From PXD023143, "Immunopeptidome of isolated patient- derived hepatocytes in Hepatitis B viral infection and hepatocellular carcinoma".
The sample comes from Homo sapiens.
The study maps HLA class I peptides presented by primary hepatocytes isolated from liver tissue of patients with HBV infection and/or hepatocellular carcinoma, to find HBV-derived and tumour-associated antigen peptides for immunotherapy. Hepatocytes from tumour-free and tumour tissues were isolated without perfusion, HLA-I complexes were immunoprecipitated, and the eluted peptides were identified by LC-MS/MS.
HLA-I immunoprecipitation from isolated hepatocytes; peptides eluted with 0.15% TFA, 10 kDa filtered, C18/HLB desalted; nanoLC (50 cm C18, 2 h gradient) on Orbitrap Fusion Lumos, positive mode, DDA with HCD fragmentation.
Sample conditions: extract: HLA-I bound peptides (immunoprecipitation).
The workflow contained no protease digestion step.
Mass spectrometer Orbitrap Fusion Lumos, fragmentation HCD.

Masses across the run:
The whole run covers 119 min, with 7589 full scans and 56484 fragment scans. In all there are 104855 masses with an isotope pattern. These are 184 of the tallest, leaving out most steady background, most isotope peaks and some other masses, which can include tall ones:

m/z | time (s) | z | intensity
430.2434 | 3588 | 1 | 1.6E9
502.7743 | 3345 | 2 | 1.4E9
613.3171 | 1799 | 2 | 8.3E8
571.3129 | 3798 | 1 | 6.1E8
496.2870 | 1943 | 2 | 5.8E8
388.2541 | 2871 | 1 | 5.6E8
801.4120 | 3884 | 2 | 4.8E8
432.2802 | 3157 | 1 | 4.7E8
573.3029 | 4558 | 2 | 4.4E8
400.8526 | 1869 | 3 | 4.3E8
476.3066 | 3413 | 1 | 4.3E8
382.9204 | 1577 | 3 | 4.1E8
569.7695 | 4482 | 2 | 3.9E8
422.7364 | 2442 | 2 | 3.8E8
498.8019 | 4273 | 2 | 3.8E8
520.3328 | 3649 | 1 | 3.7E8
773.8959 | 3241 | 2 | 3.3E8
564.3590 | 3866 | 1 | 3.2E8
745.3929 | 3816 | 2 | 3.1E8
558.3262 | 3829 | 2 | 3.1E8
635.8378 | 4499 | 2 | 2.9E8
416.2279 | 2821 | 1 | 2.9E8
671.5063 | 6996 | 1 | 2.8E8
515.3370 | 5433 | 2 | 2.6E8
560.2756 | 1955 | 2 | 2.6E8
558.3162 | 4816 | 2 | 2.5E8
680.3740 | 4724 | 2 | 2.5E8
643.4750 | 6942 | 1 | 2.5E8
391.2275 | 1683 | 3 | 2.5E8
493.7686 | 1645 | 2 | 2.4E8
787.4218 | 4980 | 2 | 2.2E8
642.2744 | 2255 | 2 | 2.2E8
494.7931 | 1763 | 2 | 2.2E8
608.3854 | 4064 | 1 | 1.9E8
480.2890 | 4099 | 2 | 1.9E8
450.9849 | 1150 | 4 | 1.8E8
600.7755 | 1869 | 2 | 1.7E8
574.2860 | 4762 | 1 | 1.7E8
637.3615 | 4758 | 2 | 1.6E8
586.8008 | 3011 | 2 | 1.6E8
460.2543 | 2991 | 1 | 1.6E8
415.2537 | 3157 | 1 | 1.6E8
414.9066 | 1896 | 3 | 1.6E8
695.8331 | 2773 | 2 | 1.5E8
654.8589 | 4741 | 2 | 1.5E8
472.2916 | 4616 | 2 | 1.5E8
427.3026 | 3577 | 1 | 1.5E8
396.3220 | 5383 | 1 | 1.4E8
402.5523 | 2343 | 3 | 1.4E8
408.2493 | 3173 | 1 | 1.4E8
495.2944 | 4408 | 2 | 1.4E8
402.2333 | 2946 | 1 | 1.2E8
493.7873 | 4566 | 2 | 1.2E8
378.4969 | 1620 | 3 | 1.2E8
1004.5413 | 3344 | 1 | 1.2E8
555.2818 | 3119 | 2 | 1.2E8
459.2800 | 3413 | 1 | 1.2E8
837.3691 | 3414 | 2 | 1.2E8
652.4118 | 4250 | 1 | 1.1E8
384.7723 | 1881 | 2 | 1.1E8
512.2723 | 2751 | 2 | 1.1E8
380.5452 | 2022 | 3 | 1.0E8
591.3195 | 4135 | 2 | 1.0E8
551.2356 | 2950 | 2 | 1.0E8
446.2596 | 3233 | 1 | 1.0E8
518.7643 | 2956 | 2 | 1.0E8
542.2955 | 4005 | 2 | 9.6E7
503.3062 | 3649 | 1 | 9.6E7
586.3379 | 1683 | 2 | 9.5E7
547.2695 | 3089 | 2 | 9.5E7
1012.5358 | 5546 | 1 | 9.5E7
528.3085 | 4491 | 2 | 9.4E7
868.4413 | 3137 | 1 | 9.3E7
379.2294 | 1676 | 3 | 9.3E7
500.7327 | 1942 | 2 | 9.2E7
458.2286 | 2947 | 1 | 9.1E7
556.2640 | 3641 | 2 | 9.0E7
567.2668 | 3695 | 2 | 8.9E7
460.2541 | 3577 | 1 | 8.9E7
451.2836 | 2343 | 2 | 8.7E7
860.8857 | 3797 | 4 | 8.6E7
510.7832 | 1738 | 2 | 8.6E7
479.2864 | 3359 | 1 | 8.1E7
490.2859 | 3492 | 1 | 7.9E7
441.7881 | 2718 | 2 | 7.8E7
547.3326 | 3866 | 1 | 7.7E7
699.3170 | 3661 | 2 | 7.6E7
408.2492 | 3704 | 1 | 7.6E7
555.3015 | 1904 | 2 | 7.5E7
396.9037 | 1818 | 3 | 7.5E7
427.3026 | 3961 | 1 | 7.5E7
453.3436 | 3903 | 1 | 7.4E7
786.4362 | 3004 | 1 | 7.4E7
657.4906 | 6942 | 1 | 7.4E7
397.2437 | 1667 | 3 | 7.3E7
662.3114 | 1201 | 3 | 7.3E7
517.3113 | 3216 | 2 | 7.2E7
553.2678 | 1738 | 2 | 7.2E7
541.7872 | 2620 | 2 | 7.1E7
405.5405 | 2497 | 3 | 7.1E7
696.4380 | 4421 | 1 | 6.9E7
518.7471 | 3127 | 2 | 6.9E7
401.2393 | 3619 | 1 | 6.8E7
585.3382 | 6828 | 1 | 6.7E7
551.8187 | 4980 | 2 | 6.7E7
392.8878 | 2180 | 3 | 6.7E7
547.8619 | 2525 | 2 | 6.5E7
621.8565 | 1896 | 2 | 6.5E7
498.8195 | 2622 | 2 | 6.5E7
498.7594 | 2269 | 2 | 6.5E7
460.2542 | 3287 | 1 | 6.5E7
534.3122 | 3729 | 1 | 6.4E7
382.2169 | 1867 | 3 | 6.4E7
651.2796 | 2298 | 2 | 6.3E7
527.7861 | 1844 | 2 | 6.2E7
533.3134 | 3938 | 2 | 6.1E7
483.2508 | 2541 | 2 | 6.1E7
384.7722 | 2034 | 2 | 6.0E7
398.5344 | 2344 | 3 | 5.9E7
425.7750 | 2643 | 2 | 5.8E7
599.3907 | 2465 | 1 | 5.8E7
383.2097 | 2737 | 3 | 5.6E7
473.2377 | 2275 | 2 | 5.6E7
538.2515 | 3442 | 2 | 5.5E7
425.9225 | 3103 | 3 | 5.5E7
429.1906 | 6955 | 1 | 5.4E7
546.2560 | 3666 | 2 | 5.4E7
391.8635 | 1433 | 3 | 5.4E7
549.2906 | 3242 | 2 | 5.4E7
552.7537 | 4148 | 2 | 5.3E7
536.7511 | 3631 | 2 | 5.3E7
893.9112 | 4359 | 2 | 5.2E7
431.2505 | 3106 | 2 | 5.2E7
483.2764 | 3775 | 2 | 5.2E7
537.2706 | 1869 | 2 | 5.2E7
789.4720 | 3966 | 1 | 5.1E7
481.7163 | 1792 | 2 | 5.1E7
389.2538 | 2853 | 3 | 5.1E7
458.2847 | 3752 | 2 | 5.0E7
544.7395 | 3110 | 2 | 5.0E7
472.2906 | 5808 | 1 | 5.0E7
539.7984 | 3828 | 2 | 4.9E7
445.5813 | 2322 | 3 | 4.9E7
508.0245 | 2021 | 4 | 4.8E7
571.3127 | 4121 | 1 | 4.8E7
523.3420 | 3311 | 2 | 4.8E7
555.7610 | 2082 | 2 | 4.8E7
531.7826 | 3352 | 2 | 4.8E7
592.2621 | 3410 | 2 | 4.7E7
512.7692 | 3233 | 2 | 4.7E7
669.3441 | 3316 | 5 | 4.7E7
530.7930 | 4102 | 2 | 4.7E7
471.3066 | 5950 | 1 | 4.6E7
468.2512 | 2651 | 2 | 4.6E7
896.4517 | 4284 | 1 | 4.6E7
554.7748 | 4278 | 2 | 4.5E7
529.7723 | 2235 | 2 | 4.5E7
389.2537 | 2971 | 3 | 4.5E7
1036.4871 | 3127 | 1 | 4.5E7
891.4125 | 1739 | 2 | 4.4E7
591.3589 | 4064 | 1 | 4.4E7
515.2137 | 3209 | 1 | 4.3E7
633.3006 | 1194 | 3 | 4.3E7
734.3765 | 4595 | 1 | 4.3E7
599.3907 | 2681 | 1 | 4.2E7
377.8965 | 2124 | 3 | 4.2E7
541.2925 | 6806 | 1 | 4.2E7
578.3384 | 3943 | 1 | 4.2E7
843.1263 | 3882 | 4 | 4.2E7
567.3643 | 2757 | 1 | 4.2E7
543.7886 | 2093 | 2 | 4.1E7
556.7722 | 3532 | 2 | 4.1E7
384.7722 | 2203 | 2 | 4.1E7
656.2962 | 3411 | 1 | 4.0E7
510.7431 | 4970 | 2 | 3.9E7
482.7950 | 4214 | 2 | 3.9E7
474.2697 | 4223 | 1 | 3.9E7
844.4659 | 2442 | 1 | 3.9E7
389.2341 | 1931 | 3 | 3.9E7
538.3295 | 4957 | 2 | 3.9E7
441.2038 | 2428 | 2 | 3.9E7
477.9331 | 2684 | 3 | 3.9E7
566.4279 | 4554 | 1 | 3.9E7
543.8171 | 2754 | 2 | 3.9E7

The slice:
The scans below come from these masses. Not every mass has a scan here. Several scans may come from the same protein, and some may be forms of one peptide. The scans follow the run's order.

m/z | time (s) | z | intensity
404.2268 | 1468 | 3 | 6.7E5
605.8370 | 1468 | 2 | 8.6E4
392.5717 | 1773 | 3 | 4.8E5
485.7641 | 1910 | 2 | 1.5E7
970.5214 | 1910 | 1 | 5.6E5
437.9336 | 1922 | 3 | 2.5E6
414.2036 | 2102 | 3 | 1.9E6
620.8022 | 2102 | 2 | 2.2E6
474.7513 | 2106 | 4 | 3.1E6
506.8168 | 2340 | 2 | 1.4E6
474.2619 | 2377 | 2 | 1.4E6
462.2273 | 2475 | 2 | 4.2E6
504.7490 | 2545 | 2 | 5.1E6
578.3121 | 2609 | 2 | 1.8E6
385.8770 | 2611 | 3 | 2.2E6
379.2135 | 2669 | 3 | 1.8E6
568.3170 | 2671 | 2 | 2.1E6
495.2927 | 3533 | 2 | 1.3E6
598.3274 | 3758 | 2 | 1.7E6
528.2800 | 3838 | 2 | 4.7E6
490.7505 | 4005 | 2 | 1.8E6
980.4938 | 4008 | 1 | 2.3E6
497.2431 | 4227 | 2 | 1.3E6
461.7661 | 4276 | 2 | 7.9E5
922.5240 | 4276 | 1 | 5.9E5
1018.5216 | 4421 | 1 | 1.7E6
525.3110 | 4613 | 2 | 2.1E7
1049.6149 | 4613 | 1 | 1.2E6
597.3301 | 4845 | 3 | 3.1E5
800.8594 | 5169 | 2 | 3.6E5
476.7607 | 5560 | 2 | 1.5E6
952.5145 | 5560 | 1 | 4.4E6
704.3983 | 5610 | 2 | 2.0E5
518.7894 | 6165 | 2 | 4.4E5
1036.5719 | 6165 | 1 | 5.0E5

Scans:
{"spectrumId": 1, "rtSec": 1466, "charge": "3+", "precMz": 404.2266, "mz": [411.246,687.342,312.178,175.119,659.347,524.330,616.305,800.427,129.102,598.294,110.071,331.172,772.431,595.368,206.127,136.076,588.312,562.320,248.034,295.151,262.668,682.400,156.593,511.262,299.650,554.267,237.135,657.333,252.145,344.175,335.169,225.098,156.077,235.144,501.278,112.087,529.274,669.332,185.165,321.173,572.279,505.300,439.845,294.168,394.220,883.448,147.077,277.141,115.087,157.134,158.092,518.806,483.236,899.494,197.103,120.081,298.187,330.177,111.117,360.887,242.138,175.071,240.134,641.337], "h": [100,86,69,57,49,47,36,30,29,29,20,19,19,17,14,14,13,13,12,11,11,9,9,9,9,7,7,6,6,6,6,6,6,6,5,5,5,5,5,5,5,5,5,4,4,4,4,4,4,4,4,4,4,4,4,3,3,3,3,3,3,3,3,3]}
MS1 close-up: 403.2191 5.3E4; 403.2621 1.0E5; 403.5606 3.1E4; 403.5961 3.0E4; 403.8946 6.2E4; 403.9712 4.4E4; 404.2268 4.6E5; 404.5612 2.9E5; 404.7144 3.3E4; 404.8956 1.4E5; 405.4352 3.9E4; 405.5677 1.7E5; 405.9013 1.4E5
Leading candidate: SSRPTSALVHR (confidence 99%)
Assignments: 110.071 (Imm-H), 112.087 (Imm-R-NH3), 147.077 (a2+), 156.593 (y2++), 158.092 (y1-NH3+), 175.071 (b2+), 175.119 (y1+), 206.127 (y3++), 237.135 (internal VH), 262.668 (y4++), 294.168 (y2-H2O+), 295.151 (y2-NH3+), 298.187 (y5++), 299.650 (b6-H2O++), 312.178 (y2+), 331.172 (b3+), 335.169 (b7-H2O++), 344.175 (b7++), 394.220 (y3-NH3+), 411.246 (y3+), 501.278 (a5+), 511.262 (b5-H2O+), 518.806 (y9++), 524.330 (y4+), 529.274 (b5+), 562.320 (y10++), 588.312 (a6+), 595.368 (y5+), 598.294 (b6-H2O+), 616.305 (b6+), 659.347 (a7+), 669.332 (b7-H2O+), 682.400 (y6+), 687.342 (b7+), 772.431 (a8+), 800.427 (b8+), 899.494 (b9+)

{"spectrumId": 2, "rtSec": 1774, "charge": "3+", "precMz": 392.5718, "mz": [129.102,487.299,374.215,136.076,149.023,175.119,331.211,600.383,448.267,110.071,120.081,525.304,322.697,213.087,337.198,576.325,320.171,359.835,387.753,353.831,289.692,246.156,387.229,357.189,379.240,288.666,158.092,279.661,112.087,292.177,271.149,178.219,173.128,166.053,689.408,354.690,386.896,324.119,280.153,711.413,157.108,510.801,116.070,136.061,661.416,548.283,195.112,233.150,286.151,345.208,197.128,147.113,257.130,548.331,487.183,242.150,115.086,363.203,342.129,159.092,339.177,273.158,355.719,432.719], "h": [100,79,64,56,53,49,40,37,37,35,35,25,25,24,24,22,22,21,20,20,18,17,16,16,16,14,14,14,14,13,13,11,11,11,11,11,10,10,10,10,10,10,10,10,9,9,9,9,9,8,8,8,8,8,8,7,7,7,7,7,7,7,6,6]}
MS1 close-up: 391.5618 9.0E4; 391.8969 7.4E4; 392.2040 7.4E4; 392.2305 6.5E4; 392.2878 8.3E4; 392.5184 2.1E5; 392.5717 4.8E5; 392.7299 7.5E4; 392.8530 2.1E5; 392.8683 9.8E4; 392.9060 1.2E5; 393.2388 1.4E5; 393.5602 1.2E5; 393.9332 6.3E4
Leading candidate: RYKQLLQAR (confidence 99%)
Assignments: 112.087 (Imm-R-NH3), 136.076 (Imm-Y), 157.108 (y1-H2O+), 158.092 (y1-NH3+), 175.119 (y1+), 242.150 (internal QL), 246.156 (y2+), 279.661 (b4-H2O++), 280.153 (b4-NH3++), 288.666 (b4++), 292.177 (a2+), 320.171 (b2+), 345.208 (b5++), 357.189 (y3-NH3+), 374.215 (y3+), 386.896 (p-NH3+++), 448.267 (b3+), 487.299 (y4+), 548.331 (a4+), 576.325 (b4+), 600.383 (y5+), 661.416 (a5+), 689.408 (b5+), 711.413 (y6-NH3+)

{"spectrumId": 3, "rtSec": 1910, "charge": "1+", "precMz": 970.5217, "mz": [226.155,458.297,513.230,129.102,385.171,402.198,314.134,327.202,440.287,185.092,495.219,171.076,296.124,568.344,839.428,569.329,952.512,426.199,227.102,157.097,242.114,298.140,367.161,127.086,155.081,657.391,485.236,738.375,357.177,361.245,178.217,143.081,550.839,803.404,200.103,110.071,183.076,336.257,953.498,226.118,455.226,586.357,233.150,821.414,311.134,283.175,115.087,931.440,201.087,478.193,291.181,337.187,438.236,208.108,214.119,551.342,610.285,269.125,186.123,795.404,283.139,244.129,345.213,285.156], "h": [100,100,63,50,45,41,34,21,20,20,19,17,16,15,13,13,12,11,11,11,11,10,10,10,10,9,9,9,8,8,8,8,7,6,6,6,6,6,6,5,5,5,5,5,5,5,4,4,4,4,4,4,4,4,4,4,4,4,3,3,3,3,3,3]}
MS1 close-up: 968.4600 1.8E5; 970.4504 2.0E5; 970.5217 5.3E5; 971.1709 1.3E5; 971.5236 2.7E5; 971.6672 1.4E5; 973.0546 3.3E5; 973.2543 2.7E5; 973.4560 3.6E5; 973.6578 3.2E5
Leading candidate: SPEAQPKTL (confidence 99%)
Assignments: 157.097 (a2+), 183.076 (internal EA-H2O), 185.092 (b2+), 200.103 (internal AQ), 201.087 (internal EA), 226.118 (internal QP), 226.155 (internal PK), 227.102 (internal PE), 233.150 (y2+), 298.140 (internal PEA), 314.134 (b3+), 327.202 (internal PKT), 357.177 (a4+), 361.245 (y3+), 367.161 (b4-H2O+), 385.171 (b4+), 426.199 (internal PEAQ), 440.287 (y4-H2O+), 458.297 (y4+), 485.236 (a5+), 495.219 (b5-H2O+), 513.230 (b5+), 568.344 (y5-H2O+), 569.329 (y5-NH3+), 586.357 (y5+), 610.285 (b6+), 657.391 (y6+), 738.375 (b7+), 821.414 (b8-H2O+), 839.428 (b8+), 952.512 (p-H2O+), 953.498 (p-NH3+)

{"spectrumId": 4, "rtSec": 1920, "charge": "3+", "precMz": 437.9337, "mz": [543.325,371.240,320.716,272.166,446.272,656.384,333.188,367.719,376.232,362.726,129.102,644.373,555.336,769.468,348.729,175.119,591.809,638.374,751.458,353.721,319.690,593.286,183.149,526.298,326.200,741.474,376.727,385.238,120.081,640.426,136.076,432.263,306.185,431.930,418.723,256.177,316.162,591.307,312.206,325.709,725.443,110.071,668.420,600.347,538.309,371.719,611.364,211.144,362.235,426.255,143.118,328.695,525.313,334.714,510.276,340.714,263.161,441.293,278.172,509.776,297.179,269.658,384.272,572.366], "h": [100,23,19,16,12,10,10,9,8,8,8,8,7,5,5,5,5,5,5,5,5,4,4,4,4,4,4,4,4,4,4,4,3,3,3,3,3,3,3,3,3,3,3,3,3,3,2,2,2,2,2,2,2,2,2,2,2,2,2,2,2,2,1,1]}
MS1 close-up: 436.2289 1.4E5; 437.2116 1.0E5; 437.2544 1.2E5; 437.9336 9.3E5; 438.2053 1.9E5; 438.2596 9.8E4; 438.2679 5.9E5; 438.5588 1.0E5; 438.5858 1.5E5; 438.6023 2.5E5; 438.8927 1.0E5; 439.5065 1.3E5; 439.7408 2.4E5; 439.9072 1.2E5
Leading candidate: RVKGNLTPLTGR (confidence 99%)
Assignments: 120.081 (b2-NH3++), 175.119 (y1+), 183.149 (internal PL-CO), 211.144 (internal PL), 256.177 (b2+), 263.161 (y5-H2O++), 269.658 (b5-NH3++), 272.166 (y5++), 278.172 (b5++), 316.162 (y3-NH3+), 325.709 (b6-H2O++), 326.200 (b6-NH3++), 333.188 (y3+), 334.714 (b6++), 376.232 (b7-H2O++), 376.727 (b7-NH3++), 384.272 (b3+), 385.238 (b7++), 431.930 (p-H2O+++), 432.263 (p-H2O+++ isotope), 441.293 (b4+), 446.272 (y4+), 525.313 (y5-H2O+), 526.298 (y5-NH3+), 538.309 (b5-NH3+), 543.325 (y5+), 555.336 (b5+), 640.426 (a6+), 644.373 (y6+), 668.420 (b6+), 741.474 (a7+), 751.458 (b7-H2O+), 769.468 (b7+)

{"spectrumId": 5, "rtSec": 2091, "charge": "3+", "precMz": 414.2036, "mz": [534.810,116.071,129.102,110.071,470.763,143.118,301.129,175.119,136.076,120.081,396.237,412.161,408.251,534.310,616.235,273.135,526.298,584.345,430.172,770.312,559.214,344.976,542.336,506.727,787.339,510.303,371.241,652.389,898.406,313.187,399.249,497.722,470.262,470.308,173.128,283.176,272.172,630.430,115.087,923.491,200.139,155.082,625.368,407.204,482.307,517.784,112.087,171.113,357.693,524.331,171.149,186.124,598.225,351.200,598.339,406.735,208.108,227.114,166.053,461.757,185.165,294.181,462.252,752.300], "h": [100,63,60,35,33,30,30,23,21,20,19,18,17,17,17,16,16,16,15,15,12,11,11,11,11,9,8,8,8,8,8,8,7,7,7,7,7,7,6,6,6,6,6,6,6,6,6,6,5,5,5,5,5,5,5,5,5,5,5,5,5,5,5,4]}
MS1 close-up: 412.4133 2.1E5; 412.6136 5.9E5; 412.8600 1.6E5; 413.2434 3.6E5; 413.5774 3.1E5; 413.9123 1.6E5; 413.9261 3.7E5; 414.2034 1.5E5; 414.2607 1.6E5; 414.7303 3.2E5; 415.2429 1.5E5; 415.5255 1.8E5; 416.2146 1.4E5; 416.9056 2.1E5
Leading candidate: HYEEGPGKNLP (confidence 99%)
Assignments: 110.071 (Imm-H), 116.071 (y1+), 136.076 (Imm-Y), 273.135 (a2+), 283.176 (internal PGK), 301.129 (b2+), 313.187 (y6++), 412.161 (b3-H2O+), 430.172 (b3+), 497.722 (b9-H2O++), 506.727 (b9++), 510.303 (internal PGKNL), 559.214 (b4+), 598.225 (b5-H2O+), 616.235 (b5+), 625.368 (y6+), 752.300 (b7-H2O+), 770.312 (b7+), 898.406 (b8+)

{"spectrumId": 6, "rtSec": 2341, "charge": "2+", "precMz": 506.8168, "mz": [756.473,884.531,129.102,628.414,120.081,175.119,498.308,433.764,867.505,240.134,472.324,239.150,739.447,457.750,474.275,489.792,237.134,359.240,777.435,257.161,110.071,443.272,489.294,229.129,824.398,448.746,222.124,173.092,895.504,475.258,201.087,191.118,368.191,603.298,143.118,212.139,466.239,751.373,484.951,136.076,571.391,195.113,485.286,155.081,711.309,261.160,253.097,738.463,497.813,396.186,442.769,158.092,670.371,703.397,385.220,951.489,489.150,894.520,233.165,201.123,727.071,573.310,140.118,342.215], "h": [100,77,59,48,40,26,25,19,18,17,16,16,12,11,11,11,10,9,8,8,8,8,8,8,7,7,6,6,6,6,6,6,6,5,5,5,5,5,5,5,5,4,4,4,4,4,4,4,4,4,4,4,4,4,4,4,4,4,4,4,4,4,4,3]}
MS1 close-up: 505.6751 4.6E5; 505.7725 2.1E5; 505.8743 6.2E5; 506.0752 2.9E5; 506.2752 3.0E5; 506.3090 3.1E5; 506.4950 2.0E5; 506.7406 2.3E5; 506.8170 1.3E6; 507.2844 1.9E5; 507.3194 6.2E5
Leading candidate: KQQGVLALR (confidence 99%)
Assignments: 158.092 (y1-NH3+), 175.119 (y1+), 239.150 (b2-H2O+), 240.134 (b2-NH3+), 257.161 (b2+), 342.215 (y3-NH3+), 359.240 (y3+), 368.191 (b3-NH3+), 385.220 (b3+), 442.769 (y8++), 472.324 (y4+), 497.813 (p-H2O++), 498.308 (p-NH3++), 571.391 (y5+), 628.414 (y6+), 739.447 (y7-NH3+), 756.473 (y7+), 867.505 (y8-NH3+), 884.531 (y8+)

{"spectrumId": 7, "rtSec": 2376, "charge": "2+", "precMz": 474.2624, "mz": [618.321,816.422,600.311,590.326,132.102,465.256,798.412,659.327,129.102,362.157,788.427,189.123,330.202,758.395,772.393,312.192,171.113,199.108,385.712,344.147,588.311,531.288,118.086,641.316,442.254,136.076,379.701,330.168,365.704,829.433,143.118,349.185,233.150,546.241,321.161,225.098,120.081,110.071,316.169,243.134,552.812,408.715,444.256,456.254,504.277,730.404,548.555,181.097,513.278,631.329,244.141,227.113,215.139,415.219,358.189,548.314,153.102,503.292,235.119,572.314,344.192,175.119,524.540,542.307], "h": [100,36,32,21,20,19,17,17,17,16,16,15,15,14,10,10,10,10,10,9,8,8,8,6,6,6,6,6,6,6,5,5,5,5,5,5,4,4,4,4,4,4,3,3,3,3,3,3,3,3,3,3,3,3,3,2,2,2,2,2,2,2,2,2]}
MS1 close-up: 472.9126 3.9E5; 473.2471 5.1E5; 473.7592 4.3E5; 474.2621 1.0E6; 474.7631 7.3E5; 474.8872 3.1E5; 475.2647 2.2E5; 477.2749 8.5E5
Leading candidate: SRISSSPTL (confidence 99%)
Assignments: 132.102 (y1+), 171.113 (internal PT-CO), 181.097 (internal PT-H2O), 199.108 (internal PT), 215.139 (y2-H2O+), 227.113 (b2-NH3+), 233.150 (y2+), 244.141 (b2+), 312.192 (y3-H2O+), 330.202 (y3+), 349.185 (b7-H2O++), 358.189 (b7++), 408.715 (b8++), 444.256 (b4+), 465.256 (p-H2O++), 503.292 (a5+), 513.278 (b5-H2O+), 531.288 (b5+), 590.326 (a6+), 600.311 (b6-H2O+), 618.321 (b6+), 788.427 (a8+), 798.412 (b8-H2O+), 816.422 (b8+)

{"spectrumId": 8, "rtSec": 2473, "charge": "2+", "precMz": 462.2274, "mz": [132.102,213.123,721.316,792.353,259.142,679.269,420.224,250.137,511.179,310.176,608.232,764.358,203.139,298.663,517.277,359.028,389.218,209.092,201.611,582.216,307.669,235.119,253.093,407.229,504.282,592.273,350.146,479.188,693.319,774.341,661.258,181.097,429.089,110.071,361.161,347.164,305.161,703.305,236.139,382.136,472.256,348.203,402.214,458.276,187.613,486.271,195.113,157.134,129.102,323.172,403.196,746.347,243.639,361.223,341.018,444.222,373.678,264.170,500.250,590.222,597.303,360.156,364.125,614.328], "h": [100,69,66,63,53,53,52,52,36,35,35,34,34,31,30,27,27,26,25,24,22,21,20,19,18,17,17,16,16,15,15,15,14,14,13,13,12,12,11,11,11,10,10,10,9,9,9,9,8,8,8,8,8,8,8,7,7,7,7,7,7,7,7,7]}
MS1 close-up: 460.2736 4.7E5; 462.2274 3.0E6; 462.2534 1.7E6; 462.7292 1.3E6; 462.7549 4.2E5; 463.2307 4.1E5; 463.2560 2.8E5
Leading candidate: LPHDEEAL (confidence 60%)
Assignments: 110.071 (Imm-H), 132.102 (y1+), 203.139 (y2+), 348.203 (b3+), 350.146 (internal PHD), 361.161 (b6++), 364.125 (internal HDE-H2O), 382.136 (internal HDE), 479.188 (internal PHDE), 511.179 (internal HDEE), 592.273 (b5+), 608.232 (internal PHDEE), 679.269 (internal PHDEEA), 693.319 (a6+), 703.305 (b6-H2O+), 721.316 (b6+), 764.358 (a7+), 774.341 (b7-H2O+), 792.353 (b7+)

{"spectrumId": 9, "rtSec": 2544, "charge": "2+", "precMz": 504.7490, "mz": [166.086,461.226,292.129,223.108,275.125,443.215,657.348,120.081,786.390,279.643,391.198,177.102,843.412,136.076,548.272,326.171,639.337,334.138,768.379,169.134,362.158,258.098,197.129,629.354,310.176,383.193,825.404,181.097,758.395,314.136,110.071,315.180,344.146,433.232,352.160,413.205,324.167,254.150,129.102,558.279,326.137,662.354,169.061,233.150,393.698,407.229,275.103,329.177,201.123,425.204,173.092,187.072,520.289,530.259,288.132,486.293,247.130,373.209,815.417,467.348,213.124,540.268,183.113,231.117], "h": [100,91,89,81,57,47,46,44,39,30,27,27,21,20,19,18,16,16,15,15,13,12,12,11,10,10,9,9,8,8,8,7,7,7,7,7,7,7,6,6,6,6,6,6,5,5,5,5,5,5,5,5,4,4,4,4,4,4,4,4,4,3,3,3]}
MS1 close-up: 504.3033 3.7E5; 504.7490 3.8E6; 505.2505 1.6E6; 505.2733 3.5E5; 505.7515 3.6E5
Leading candidate: HHSVPVEGF (confidence 99%)
Assignments: 110.071 (Imm-H), 120.081 (Imm-F), 166.086 (y1+), 169.061 (internal EG-H2O), 169.134 (internal VP-CO), 187.072 (internal EG), 197.129 (internal VP), 223.108 (y2+), 231.117 (b4++), 247.130 (a2+), 275.125 (b2+), 279.643 (b5++), 324.167 (internal HSV), 326.171 (internal PVE), 329.177 (b6++), 334.138 (y3-H2O+), 344.146 (b3-H2O+), 362.158 (b3+), 383.193 (internal PVEG), 393.698 (b7++), 413.205 (b8-H2O++), 433.232 (a4+), 443.215 (b4-H2O+), 461.226 (b4+), 530.259 (y5-H2O+), 540.268 (b5-H2O+), 548.272 (y5+), 558.279 (b5+), 629.354 (a6+), 639.337 (b6-H2O+), 657.348 (b6+), 758.395 (a7+), 768.379 (b7-H2O+), 786.390 (b7+), 815.417 (a8+), 825.404 (b8-H2O+), 843.412 (b8+)

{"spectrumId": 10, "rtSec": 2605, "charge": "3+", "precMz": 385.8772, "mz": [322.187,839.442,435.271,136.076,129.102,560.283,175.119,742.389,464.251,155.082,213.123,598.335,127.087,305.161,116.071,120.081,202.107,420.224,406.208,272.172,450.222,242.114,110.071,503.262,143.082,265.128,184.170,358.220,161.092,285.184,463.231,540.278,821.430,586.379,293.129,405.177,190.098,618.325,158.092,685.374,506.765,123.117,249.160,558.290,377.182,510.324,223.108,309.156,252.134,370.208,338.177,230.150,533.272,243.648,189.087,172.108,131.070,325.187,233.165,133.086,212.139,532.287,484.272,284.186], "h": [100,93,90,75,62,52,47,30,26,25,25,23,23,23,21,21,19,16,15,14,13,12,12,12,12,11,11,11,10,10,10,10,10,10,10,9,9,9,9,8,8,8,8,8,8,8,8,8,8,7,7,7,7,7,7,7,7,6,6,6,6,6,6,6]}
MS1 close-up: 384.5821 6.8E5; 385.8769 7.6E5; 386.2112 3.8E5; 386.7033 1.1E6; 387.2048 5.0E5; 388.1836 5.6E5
Leading candidate: STKPGSYIFR (confidence 99%)
Assignments: 120.081 (Imm-F), 127.087 (internal PG-CO), 136.076 (Imm-Y), 155.082 (internal PG), 158.092 (y1-NH3+), 161.092 (a2+), 175.119 (y1+), 189.087 (b2+), 212.139 (internal TK-H2O), 230.150 (internal TK), 242.114 (internal PGS), 305.161 (y2-NH3+), 322.187 (y2+), 370.208 (internal KPGS), 405.177 (internal PGSY), 420.224 (y7++), 435.271 (y3+), 484.272 (y8++), 540.278 (b6-H2O+), 558.290 (b6+), 598.335 (y4+), 685.374 (y5+), 742.389 (y6+), 821.430 (y7-H2O+), 839.442 (y7+)

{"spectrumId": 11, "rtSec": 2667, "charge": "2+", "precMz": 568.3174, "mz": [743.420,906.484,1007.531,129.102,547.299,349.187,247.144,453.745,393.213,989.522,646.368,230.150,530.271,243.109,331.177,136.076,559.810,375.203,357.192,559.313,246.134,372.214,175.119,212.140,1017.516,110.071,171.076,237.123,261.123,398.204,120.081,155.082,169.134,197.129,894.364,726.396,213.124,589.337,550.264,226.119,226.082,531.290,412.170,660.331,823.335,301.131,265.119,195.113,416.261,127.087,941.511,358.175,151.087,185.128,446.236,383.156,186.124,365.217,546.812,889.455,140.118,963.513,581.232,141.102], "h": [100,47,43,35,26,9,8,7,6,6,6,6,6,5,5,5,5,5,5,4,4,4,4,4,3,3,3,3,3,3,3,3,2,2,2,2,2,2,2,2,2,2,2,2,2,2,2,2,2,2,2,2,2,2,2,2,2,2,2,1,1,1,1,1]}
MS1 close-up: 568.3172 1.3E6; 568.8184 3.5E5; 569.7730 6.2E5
Leading candidate: KTYPVPFQR (confidence 99%)
Assignments: 120.081 (Imm-F), 136.076 (Imm-Y), 169.134 (internal PV-CO), 175.119 (y1+), 197.129 (internal PV), 212.140 (b2-H2O+), 213.124 (b2-NH3+), 230.150 (b2+), 237.123 (b4-NH3++), 261.123 (internal YP), 265.119 (internal TY), 365.217 (a3+), 372.214 (y6++), 375.203 (b3-H2O+), 393.213 (b3+), 453.745 (y7++), 530.271 (y4-NH3+), 547.299 (y4+), 559.313 (p-H2O++), 559.810 (p-H2O++ isotope), 589.337 (b5+), 646.368 (y5+), 726.396 (y6-NH3+), 743.420 (y6+), 889.455 (y7-NH3+), 906.484 (y7+), 989.522 (y8-H2O+), 1007.531 (y8+)

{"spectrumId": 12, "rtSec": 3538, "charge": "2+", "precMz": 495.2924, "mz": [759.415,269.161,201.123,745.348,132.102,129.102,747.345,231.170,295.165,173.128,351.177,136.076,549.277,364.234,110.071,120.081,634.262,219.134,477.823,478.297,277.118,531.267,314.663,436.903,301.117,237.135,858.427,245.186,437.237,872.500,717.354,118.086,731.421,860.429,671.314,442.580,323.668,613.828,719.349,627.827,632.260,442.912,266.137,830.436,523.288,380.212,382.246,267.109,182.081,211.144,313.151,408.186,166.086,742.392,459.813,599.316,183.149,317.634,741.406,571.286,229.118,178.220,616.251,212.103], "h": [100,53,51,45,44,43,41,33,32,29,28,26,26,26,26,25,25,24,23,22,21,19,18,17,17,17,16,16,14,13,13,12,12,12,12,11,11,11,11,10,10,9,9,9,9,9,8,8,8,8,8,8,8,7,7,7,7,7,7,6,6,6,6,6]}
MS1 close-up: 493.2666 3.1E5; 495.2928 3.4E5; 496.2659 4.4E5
Leading candidate: VHNPTPLIV (confidence 99%)
Assignments: 110.071 (Imm-H), 118.086 (y1+), 231.170 (y2+), 237.135 (b2+), 266.137 (b5-H2O++), 313.151 (internal NPT), 314.663 (b6-H2O++), 323.668 (b6++), 351.177 (b3+), 380.212 (b7++), 531.267 (b5-H2O+), 549.277 (b5+), 731.421 (a7+), 741.406 (b7-H2O+), 742.392 (b7-NH3+), 759.415 (b7+), 872.500 (b8+)

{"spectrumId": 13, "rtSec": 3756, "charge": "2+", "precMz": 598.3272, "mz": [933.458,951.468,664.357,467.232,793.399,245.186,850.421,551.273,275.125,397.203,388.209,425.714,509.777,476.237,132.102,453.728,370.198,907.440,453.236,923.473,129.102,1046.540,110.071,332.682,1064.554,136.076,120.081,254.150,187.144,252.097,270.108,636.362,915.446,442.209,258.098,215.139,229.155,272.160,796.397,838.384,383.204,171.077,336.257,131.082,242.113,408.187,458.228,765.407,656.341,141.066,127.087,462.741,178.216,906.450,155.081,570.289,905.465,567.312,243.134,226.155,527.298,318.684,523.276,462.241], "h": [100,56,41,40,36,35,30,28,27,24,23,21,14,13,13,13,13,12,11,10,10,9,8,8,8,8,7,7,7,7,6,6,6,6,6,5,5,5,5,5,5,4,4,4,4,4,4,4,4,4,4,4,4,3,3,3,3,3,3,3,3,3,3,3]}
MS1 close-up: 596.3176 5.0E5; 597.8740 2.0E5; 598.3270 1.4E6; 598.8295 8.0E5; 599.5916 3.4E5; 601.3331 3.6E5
Leading candidate: HHIYLEGTLL (confidence 99%)
Assignments: 110.071 (Imm-H), 132.102 (y1+), 136.076 (Imm-Y), 187.144 (internal TL-CO), 215.139 (internal TL), 243.134 (internal LE), 245.186 (y2+), 254.150 (internal GTL-H2O), 272.160 (internal GTL), 275.125 (b2+), 332.682 (b5++), 370.198 (b3-H2O+), 388.209 (b3+), 397.203 (b6++), 425.714 (b7++), 467.232 (b8-H2O++), 476.237 (b8++), 523.276 (a4+), 527.298 (internal HIYL), 551.273 (b4+), 636.362 (a5+), 664.357 (b5+), 765.407 (a6+), 793.399 (b6+), 850.421 (b7+), 923.473 (a8+), 933.458 (b8-H2O+), 951.468 (b8+), 1046.540 (b9-H2O+), 1064.554 (b9+)

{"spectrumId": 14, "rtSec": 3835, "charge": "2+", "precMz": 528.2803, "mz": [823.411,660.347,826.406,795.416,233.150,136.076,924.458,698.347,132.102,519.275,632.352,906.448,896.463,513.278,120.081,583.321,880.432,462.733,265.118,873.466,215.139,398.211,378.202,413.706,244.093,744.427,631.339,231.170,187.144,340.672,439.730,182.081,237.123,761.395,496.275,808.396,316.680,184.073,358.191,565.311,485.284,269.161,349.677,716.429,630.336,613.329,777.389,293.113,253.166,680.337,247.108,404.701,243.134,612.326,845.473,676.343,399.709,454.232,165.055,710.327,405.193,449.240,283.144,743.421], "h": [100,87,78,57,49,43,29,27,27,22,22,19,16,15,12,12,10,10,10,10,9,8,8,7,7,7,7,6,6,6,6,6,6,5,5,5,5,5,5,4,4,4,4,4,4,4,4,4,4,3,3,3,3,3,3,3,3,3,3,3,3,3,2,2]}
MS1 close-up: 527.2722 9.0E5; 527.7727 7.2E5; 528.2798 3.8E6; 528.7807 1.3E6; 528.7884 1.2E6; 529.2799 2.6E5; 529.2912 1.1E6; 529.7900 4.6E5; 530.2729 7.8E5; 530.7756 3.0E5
Leading candidate: IRDGAFYTL (confidence 99%)
Assignments: 120.081 (Imm-F), 132.102 (y1+), 136.076 (Imm-Y), 215.139 (y2-H2O+), 233.150 (y2+), 237.123 (internal YT-CO), 244.093 (internal DGA), 247.108 (internal YT-H2O), 253.166 (b2-NH3+), 265.118 (internal YT), 378.202 (y3-H2O+), 462.733 (b8++), 485.284 (a5+), 513.278 (b5+), 519.275 (p-H2O++), 632.352 (a6+), 660.347 (b6+), 795.416 (a7+), 823.411 (b7+), 896.463 (a8+), 906.448 (b8-H2O+), 924.458 (b8+)

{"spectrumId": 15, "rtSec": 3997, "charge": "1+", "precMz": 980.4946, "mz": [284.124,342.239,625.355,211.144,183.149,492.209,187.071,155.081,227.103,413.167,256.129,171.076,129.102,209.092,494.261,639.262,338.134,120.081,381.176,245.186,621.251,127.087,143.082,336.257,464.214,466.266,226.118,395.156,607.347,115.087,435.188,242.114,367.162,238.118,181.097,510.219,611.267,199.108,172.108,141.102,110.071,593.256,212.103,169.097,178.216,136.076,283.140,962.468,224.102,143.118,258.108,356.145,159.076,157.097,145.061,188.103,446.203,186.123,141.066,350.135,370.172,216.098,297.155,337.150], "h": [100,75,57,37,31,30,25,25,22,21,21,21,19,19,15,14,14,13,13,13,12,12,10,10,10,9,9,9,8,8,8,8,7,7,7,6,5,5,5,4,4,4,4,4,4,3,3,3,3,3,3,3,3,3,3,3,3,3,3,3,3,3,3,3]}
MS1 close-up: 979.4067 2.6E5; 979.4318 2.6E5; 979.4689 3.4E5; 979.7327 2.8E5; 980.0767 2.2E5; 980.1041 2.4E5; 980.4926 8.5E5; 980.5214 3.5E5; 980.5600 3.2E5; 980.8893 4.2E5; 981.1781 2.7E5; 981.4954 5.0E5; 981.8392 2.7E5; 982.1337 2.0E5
Leading candidate: EPEPGEPLL (confidence 99%)
Assignments: 199.108 (a2+), 227.103 (b2+), 245.186 (y2+), 284.124 (internal EPG), 342.239 (y3+), 356.145 (b3+), 381.176 (internal PEPG), 413.167 (internal EPGE), 435.188 (b4-H2O+), 492.209 (b5-H2O+), 494.261 (internal PGEPL), 510.219 (b5+), 607.347 (y6-H2O+), 611.267 (a6+), 621.251 (b6-H2O+), 625.355 (y6+), 639.262 (b6+)

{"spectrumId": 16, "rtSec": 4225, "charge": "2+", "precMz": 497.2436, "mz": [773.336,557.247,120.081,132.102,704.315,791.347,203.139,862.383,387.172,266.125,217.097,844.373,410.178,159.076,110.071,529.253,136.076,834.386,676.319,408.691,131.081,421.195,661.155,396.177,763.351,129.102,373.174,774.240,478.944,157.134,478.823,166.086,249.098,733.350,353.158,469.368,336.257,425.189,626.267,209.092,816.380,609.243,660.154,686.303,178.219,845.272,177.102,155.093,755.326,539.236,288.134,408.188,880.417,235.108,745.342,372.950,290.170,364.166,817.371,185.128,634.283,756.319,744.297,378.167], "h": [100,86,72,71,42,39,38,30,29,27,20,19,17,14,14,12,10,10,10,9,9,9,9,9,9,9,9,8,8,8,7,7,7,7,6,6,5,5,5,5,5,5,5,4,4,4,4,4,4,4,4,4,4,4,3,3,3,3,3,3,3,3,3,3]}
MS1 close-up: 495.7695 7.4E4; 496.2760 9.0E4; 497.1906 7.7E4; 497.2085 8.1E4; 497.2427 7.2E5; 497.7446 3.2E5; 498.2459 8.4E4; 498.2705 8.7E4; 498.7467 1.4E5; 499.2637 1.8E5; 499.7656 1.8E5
Leading candidate: HQSGFFSAL (confidence 99%)
Assignments: 110.071 (Imm-H), 120.081 (Imm-F), 131.081 (internal SA-CO), 132.102 (y1+), 159.076 (internal SA), 185.128 (y2-H2O+), 203.139 (y2+), 217.097 (internal FS-H2O), 235.108 (internal FS), 249.098 (b2-NH3+), 266.125 (b2+), 290.170 (y3+), 353.158 (b3+), 387.172 (b7-H2O++), 396.177 (b7++), 410.178 (b4+), 529.253 (a5+), 539.236 (b5-H2O+), 557.247 (b5+), 676.319 (a6+), 686.303 (b6-H2O+), 704.315 (b6+), 763.351 (a7+), 773.336 (b7-H2O+), 791.347 (b7+), 834.386 (a8+), 844.373 (b8-H2O+), 862.383 (b8+)

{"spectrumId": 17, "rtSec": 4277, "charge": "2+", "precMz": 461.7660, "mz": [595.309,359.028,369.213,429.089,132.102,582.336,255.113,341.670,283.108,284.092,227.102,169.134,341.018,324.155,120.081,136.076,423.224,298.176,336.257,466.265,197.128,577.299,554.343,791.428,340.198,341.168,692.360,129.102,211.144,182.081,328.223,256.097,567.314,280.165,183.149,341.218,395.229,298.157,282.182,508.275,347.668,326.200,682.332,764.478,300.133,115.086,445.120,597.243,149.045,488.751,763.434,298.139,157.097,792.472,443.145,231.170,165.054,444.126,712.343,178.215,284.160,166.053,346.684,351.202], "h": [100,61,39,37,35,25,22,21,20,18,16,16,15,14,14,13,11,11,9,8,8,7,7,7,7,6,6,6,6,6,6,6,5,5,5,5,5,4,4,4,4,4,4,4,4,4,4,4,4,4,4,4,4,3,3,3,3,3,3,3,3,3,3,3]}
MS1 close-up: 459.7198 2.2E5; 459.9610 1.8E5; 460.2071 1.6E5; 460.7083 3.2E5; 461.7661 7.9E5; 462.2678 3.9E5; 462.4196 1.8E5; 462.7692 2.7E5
Leading candidate: SPLAPEPVL (confidence 98%)
Assignments: 132.102 (y1+), 157.097 (a2+), 231.170 (y2+), 280.165 (b3-H2O+), 282.182 (internal PLA), 298.139 (internal APE), 298.176 (b3+), 324.155 (internal PEP), 328.223 (y3+), 341.218 (a4+), 351.202 (b4-H2O+), 369.213 (b4+), 423.224 (internal PEPV), 466.265 (b5+), 508.275 (internal PLAPE), 567.314 (a6+), 577.299 (b6-H2O+), 595.309 (b6+), 692.360 (b7+), 763.434 (a8+), 791.428 (b8+)

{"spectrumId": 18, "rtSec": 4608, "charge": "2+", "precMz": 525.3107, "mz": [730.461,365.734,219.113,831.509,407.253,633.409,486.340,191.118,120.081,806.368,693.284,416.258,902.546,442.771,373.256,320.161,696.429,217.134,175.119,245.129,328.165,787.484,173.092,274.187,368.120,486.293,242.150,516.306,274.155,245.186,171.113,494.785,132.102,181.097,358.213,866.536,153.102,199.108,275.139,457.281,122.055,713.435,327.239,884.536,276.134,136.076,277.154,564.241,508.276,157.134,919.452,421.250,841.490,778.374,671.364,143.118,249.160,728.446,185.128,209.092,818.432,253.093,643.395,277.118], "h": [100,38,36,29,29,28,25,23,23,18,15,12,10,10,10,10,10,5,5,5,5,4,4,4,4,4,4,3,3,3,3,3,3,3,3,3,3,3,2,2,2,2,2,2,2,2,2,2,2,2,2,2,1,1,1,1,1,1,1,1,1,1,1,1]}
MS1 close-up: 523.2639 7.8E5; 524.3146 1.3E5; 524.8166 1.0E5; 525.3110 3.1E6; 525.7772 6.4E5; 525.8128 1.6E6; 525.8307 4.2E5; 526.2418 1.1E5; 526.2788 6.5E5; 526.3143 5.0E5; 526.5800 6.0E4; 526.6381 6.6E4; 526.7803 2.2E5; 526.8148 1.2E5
Leading candidate: FATPFLVVR (confidence 99%)
Assignments: 120.081 (Imm-F), 171.113 (internal TP-CO), 173.092 (internal AT), 175.119 (y1+), 181.097 (internal TP-H2O), 191.118 (a2+), 199.108 (internal TP), 217.134 (internal PF-CO), 219.113 (b2+), 245.129 (internal PF), 274.187 (y2+), 320.161 (b3+), 358.213 (internal PFL), 365.734 (y6++), 373.256 (y3+), 407.253 (y7-H2O++), 416.258 (y7++), 442.771 (y8-H2O++), 457.281 (internal PFLV), 486.340 (y4+), 516.306 (p-H2O++), 633.409 (y5+), 713.435 (y6-NH3+), 730.461 (y6+), 831.509 (y7+), 884.536 (y8-H2O+), 902.546 (y8+)

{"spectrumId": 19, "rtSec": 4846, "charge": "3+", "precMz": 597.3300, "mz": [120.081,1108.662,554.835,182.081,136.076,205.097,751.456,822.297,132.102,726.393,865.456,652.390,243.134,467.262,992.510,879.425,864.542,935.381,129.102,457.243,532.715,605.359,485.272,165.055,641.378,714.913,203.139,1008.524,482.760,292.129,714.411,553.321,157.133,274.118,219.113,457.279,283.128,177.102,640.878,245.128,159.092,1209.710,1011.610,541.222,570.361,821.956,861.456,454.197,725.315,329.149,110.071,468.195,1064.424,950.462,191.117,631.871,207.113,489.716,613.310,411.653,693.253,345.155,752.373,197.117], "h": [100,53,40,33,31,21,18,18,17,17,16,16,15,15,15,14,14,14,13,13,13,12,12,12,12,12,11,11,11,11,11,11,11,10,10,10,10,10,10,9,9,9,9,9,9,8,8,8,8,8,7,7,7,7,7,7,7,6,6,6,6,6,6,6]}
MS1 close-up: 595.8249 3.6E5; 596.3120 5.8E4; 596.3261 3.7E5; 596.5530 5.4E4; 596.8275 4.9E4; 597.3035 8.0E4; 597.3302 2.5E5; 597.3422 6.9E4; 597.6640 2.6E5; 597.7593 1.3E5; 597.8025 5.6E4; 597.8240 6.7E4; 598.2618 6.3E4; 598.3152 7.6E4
Leading candidate: FGSAFATPFLVVRHQL (confidence 99%)
Assignments: 110.071 (Imm-H), 120.081 (Imm-F), 132.102 (y1+), 177.102 (a2+), 191.117 (internal AF-CO), 205.097 (b2+), 219.113 (internal AF), 243.134 (y2-NH3+), 245.128 (internal PF), 274.118 (b3-H2O+), 292.129 (b3+), 345.155 (b4-H2O+), 457.279 (internal PFLV), 553.321 (y4+), 554.835 (y9++), 605.359 (y10++), 631.871 (y11-H2O++), 640.878 (y11++), 641.378 (y11++ isotope), 652.390 (y5+), 714.411 (y12++), 714.913 (y12++ isotope), 751.456 (y6+), 821.956 (y15++), 864.542 (y7+), 1011.610 (y8+), 1108.662 (y9+), 1209.710 (y10+)

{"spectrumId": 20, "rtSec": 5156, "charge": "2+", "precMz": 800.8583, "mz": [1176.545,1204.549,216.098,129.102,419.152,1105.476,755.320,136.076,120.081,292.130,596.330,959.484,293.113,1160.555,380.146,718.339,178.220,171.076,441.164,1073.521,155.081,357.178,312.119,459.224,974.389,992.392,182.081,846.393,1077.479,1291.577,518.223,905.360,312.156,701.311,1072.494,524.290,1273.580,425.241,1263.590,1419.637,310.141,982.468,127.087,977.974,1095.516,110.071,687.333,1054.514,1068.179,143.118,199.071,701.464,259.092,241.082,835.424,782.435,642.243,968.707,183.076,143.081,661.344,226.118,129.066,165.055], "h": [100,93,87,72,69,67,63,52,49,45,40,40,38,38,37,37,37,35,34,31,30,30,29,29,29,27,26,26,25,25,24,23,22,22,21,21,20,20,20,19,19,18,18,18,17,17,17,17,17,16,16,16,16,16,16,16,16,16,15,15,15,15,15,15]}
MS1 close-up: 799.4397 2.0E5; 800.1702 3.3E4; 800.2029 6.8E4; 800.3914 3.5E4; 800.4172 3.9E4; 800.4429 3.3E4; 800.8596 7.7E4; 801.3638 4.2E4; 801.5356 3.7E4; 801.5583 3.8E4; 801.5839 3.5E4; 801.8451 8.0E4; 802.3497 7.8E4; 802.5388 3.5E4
Leading candidate: no confident match

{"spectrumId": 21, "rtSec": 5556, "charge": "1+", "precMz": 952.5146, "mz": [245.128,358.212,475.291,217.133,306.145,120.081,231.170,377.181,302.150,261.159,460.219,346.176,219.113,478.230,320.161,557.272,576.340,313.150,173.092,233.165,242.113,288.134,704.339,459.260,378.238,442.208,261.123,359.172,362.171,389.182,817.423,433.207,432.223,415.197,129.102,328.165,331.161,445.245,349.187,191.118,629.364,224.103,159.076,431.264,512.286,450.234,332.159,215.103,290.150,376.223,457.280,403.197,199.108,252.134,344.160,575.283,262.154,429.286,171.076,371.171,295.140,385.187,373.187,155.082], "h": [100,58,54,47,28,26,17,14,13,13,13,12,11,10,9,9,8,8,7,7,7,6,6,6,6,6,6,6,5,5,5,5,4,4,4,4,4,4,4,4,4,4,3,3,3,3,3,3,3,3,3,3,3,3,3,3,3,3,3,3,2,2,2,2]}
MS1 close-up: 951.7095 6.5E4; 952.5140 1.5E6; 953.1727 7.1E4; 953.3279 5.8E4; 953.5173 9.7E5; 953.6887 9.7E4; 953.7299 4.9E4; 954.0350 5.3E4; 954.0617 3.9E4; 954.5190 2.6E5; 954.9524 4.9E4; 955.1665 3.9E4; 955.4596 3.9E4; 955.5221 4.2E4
Leading candidate: SAFATPFLV (confidence 99%)
Assignments: 120.081 (Imm-F), 159.076 (b2+), 231.170 (y2+), 290.150 (internal AFA), 302.150 (internal FAT-H2O), 306.145 (b3+), 320.161 (internal FAT), 328.165 (internal TPF-H2O), 346.176 (internal TPF), 349.187 (a4+), 358.212 (internal PFL), 359.172 (b4-H2O+), 377.181 (b4+), 378.238 (y3+), 450.234 (a5+), 457.280 (y4-H2O+), 459.260 (internal TPFL), 460.219 (b5-H2O+), 475.291 (y4+), 478.230 (b5+), 557.272 (b6-H2O+), 575.283 (b6+), 576.340 (y5+), 629.364 (y6-H2O+), 704.339 (b7-H2O+), 817.423 (b8-H2O+)

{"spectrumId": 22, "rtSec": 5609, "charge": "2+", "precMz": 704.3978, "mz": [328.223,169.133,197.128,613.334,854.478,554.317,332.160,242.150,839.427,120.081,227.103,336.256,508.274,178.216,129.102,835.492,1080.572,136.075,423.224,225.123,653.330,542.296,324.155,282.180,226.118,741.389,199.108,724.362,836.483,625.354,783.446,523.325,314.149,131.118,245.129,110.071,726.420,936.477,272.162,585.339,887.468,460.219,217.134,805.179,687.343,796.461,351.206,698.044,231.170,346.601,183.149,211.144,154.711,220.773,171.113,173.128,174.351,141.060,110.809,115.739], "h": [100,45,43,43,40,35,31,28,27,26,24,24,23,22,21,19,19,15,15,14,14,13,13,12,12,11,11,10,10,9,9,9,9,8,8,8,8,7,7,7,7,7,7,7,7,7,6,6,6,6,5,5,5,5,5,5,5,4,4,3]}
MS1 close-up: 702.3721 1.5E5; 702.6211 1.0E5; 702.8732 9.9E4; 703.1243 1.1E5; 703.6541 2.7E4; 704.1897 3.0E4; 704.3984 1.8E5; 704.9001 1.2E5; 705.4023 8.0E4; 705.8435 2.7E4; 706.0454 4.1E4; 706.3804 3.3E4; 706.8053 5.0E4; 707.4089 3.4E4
Relative to scan 17, the neutral mass is about 485.26 Da heavier. Shared peaks include that scan's y2+ and y3+. Moved by the same mass: scan 17's b3+ to 783.446 (b7+ here), b4+ to 854.478 (b8+ here), b6+ to 1080.572 (b10+ here).
Leading candidate: IQPFSPLAPEPVL (confidence 98%)
Assignments: 120.081 (Imm-F), 225.123 (b2-NH3+), 231.170 (y2+), 242.150 (b2+), 282.180 (internal PLA), 314.149 (internal PFS-H2O), 324.155 (internal PEP), 328.223 (y3+), 332.160 (internal PFS), 423.224 (internal PEPV), 460.219 (internal QPFS), 508.274 (internal PLAPE), 542.296 (internal PFSPL), 554.317 (y5+), 613.334 (internal PFSPLA), 625.354 (y6+), 653.330 (b6-NH3+), 783.446 (b7+), 835.492 (y8+), 854.478 (b8+), 1080.572 (b10+)

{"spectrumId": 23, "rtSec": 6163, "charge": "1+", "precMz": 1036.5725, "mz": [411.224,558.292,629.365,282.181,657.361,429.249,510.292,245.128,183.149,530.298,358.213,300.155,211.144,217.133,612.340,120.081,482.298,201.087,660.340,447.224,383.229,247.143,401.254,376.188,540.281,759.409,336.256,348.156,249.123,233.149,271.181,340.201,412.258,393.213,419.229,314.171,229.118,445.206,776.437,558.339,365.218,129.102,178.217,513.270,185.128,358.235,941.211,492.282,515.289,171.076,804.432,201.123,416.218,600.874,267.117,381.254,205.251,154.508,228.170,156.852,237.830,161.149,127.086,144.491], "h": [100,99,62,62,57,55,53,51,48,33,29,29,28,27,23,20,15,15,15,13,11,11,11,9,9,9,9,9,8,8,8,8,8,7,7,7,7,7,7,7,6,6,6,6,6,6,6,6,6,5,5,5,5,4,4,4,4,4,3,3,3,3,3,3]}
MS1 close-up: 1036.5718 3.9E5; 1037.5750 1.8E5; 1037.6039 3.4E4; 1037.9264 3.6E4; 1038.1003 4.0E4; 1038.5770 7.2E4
Leading candidate: FPIAEVFTL (confidence 99%)
Assignments: 120.081 (Imm-F), 217.133 (a2+), 233.149 (y2+), 245.128 (b2+), 282.181 (internal PIA), 300.155 (internal AEV), 314.171 (internal IAE), 358.213 (b3+), 376.188 (internal EVF), 401.254 (a4+), 411.224 (internal PIAE), 429.249 (b4+), 447.224 (internal AEVF), 510.292 (internal PIAEV), 530.298 (a5+), 540.281 (b5-H2O+), 558.292 (b5+), 629.365 (a6+), 657.361 (b6+), 776.437 (a7+), 804.432 (b7+)

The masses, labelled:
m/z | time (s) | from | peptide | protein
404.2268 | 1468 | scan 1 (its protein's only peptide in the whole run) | SSRPTSALVHR | HECW2 (rests on one peptide)
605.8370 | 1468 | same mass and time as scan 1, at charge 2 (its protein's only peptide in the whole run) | SSRPTSALVHR | HECW2 (rests on one peptide)
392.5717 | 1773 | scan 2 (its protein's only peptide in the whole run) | RYKQLLQAR | SFI1 (rests on one peptide)
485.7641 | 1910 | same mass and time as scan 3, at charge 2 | SPEAQPKTL | ADAR
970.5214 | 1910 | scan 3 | SPEAQPKTL | ADAR
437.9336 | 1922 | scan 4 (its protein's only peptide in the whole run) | RVKGNLTPLTGR | SURF6 (rests on one peptide)
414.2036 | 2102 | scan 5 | HYEEGPGKNLP | COX7C
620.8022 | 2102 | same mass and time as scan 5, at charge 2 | HYEEGPGKNLP | COX7C
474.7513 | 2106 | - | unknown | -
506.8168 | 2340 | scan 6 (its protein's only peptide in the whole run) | KQQGVLALR | MARS1 (rests on one peptide)
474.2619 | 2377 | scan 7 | SRISSSPTL | EML4
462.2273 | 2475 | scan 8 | LPHDEEAL (uncertain) | CAVIN2, if the peptide is right
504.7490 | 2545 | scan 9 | HHSVPVEGF | HLA-DMA
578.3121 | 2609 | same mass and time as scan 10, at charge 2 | STKPGSYIFR | CBLB
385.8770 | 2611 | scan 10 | STKPGSYIFR | CBLB
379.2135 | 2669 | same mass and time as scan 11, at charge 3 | KTYPVPFQR | UGT1A1
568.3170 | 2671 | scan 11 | KTYPVPFQR | UGT1A1
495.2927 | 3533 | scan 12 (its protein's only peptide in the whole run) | VHNPTPLIV | ITGAX (rests on one peptide)
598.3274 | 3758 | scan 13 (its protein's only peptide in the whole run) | HHIYLEGTLL | ALDOA (rests on one peptide)
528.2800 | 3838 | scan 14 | IRDGAFYTL | UGT1A1
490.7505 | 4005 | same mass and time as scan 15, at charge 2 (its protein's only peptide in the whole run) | EPEPGEPLL | EEFSEC (rests on one peptide)
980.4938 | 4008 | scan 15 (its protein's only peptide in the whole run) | EPEPGEPLL | EEFSEC (rests on one peptide)
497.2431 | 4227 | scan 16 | HQSGFFSAL | ARMH3
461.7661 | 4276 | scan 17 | SPLAPEPVL | C6orf89
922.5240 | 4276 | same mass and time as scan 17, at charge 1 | SPLAPEPVL | C6orf89
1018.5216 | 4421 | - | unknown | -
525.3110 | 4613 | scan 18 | FATPFLVVR | COX7C
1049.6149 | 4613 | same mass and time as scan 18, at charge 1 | FATPFLVVR | COX7C
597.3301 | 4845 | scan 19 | FGSAFATPFLVVRHQL | COX7C
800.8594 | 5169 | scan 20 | unknown | -
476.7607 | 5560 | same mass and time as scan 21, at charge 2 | SAFATPFLV | COX7C
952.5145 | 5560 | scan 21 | SAFATPFLV | COX7C
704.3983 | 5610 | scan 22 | IQPFSPLAPEPVL | C6orf89
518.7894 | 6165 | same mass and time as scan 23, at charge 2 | FPIAEVFTL | HLA-DMA
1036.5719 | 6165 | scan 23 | FPIAEVFTL | HLA-DMA

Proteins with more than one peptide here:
- Scans 5, 18, 19 and 21: 4 peptides of Cytochrome c oxidase subunit 7C, mitochondrial (COX7C, P15954). These scans cover residues 18-28 and 45-60 of its 63 residues.
- Scans 9 and 23: 2 peptides of HLA class II histocompatibility antigen, DM alpha chain (HLA-DMA, P28067). These scans cover residues 126-134 and 163-171 of its 261 residues.
- Scans 11 and 14: 2 peptides of UDP-glucuronosyltransferase 1A1 (UGT1A1, P22309). These scans cover residues 68-85 of its 533 residues.
- Scans 17 and 22: 2 peptides of Bombesin receptor-activated protein C6orf89 (C6orf89, Q6UWU4). These scans cover residues 79-91 of its 347 residues.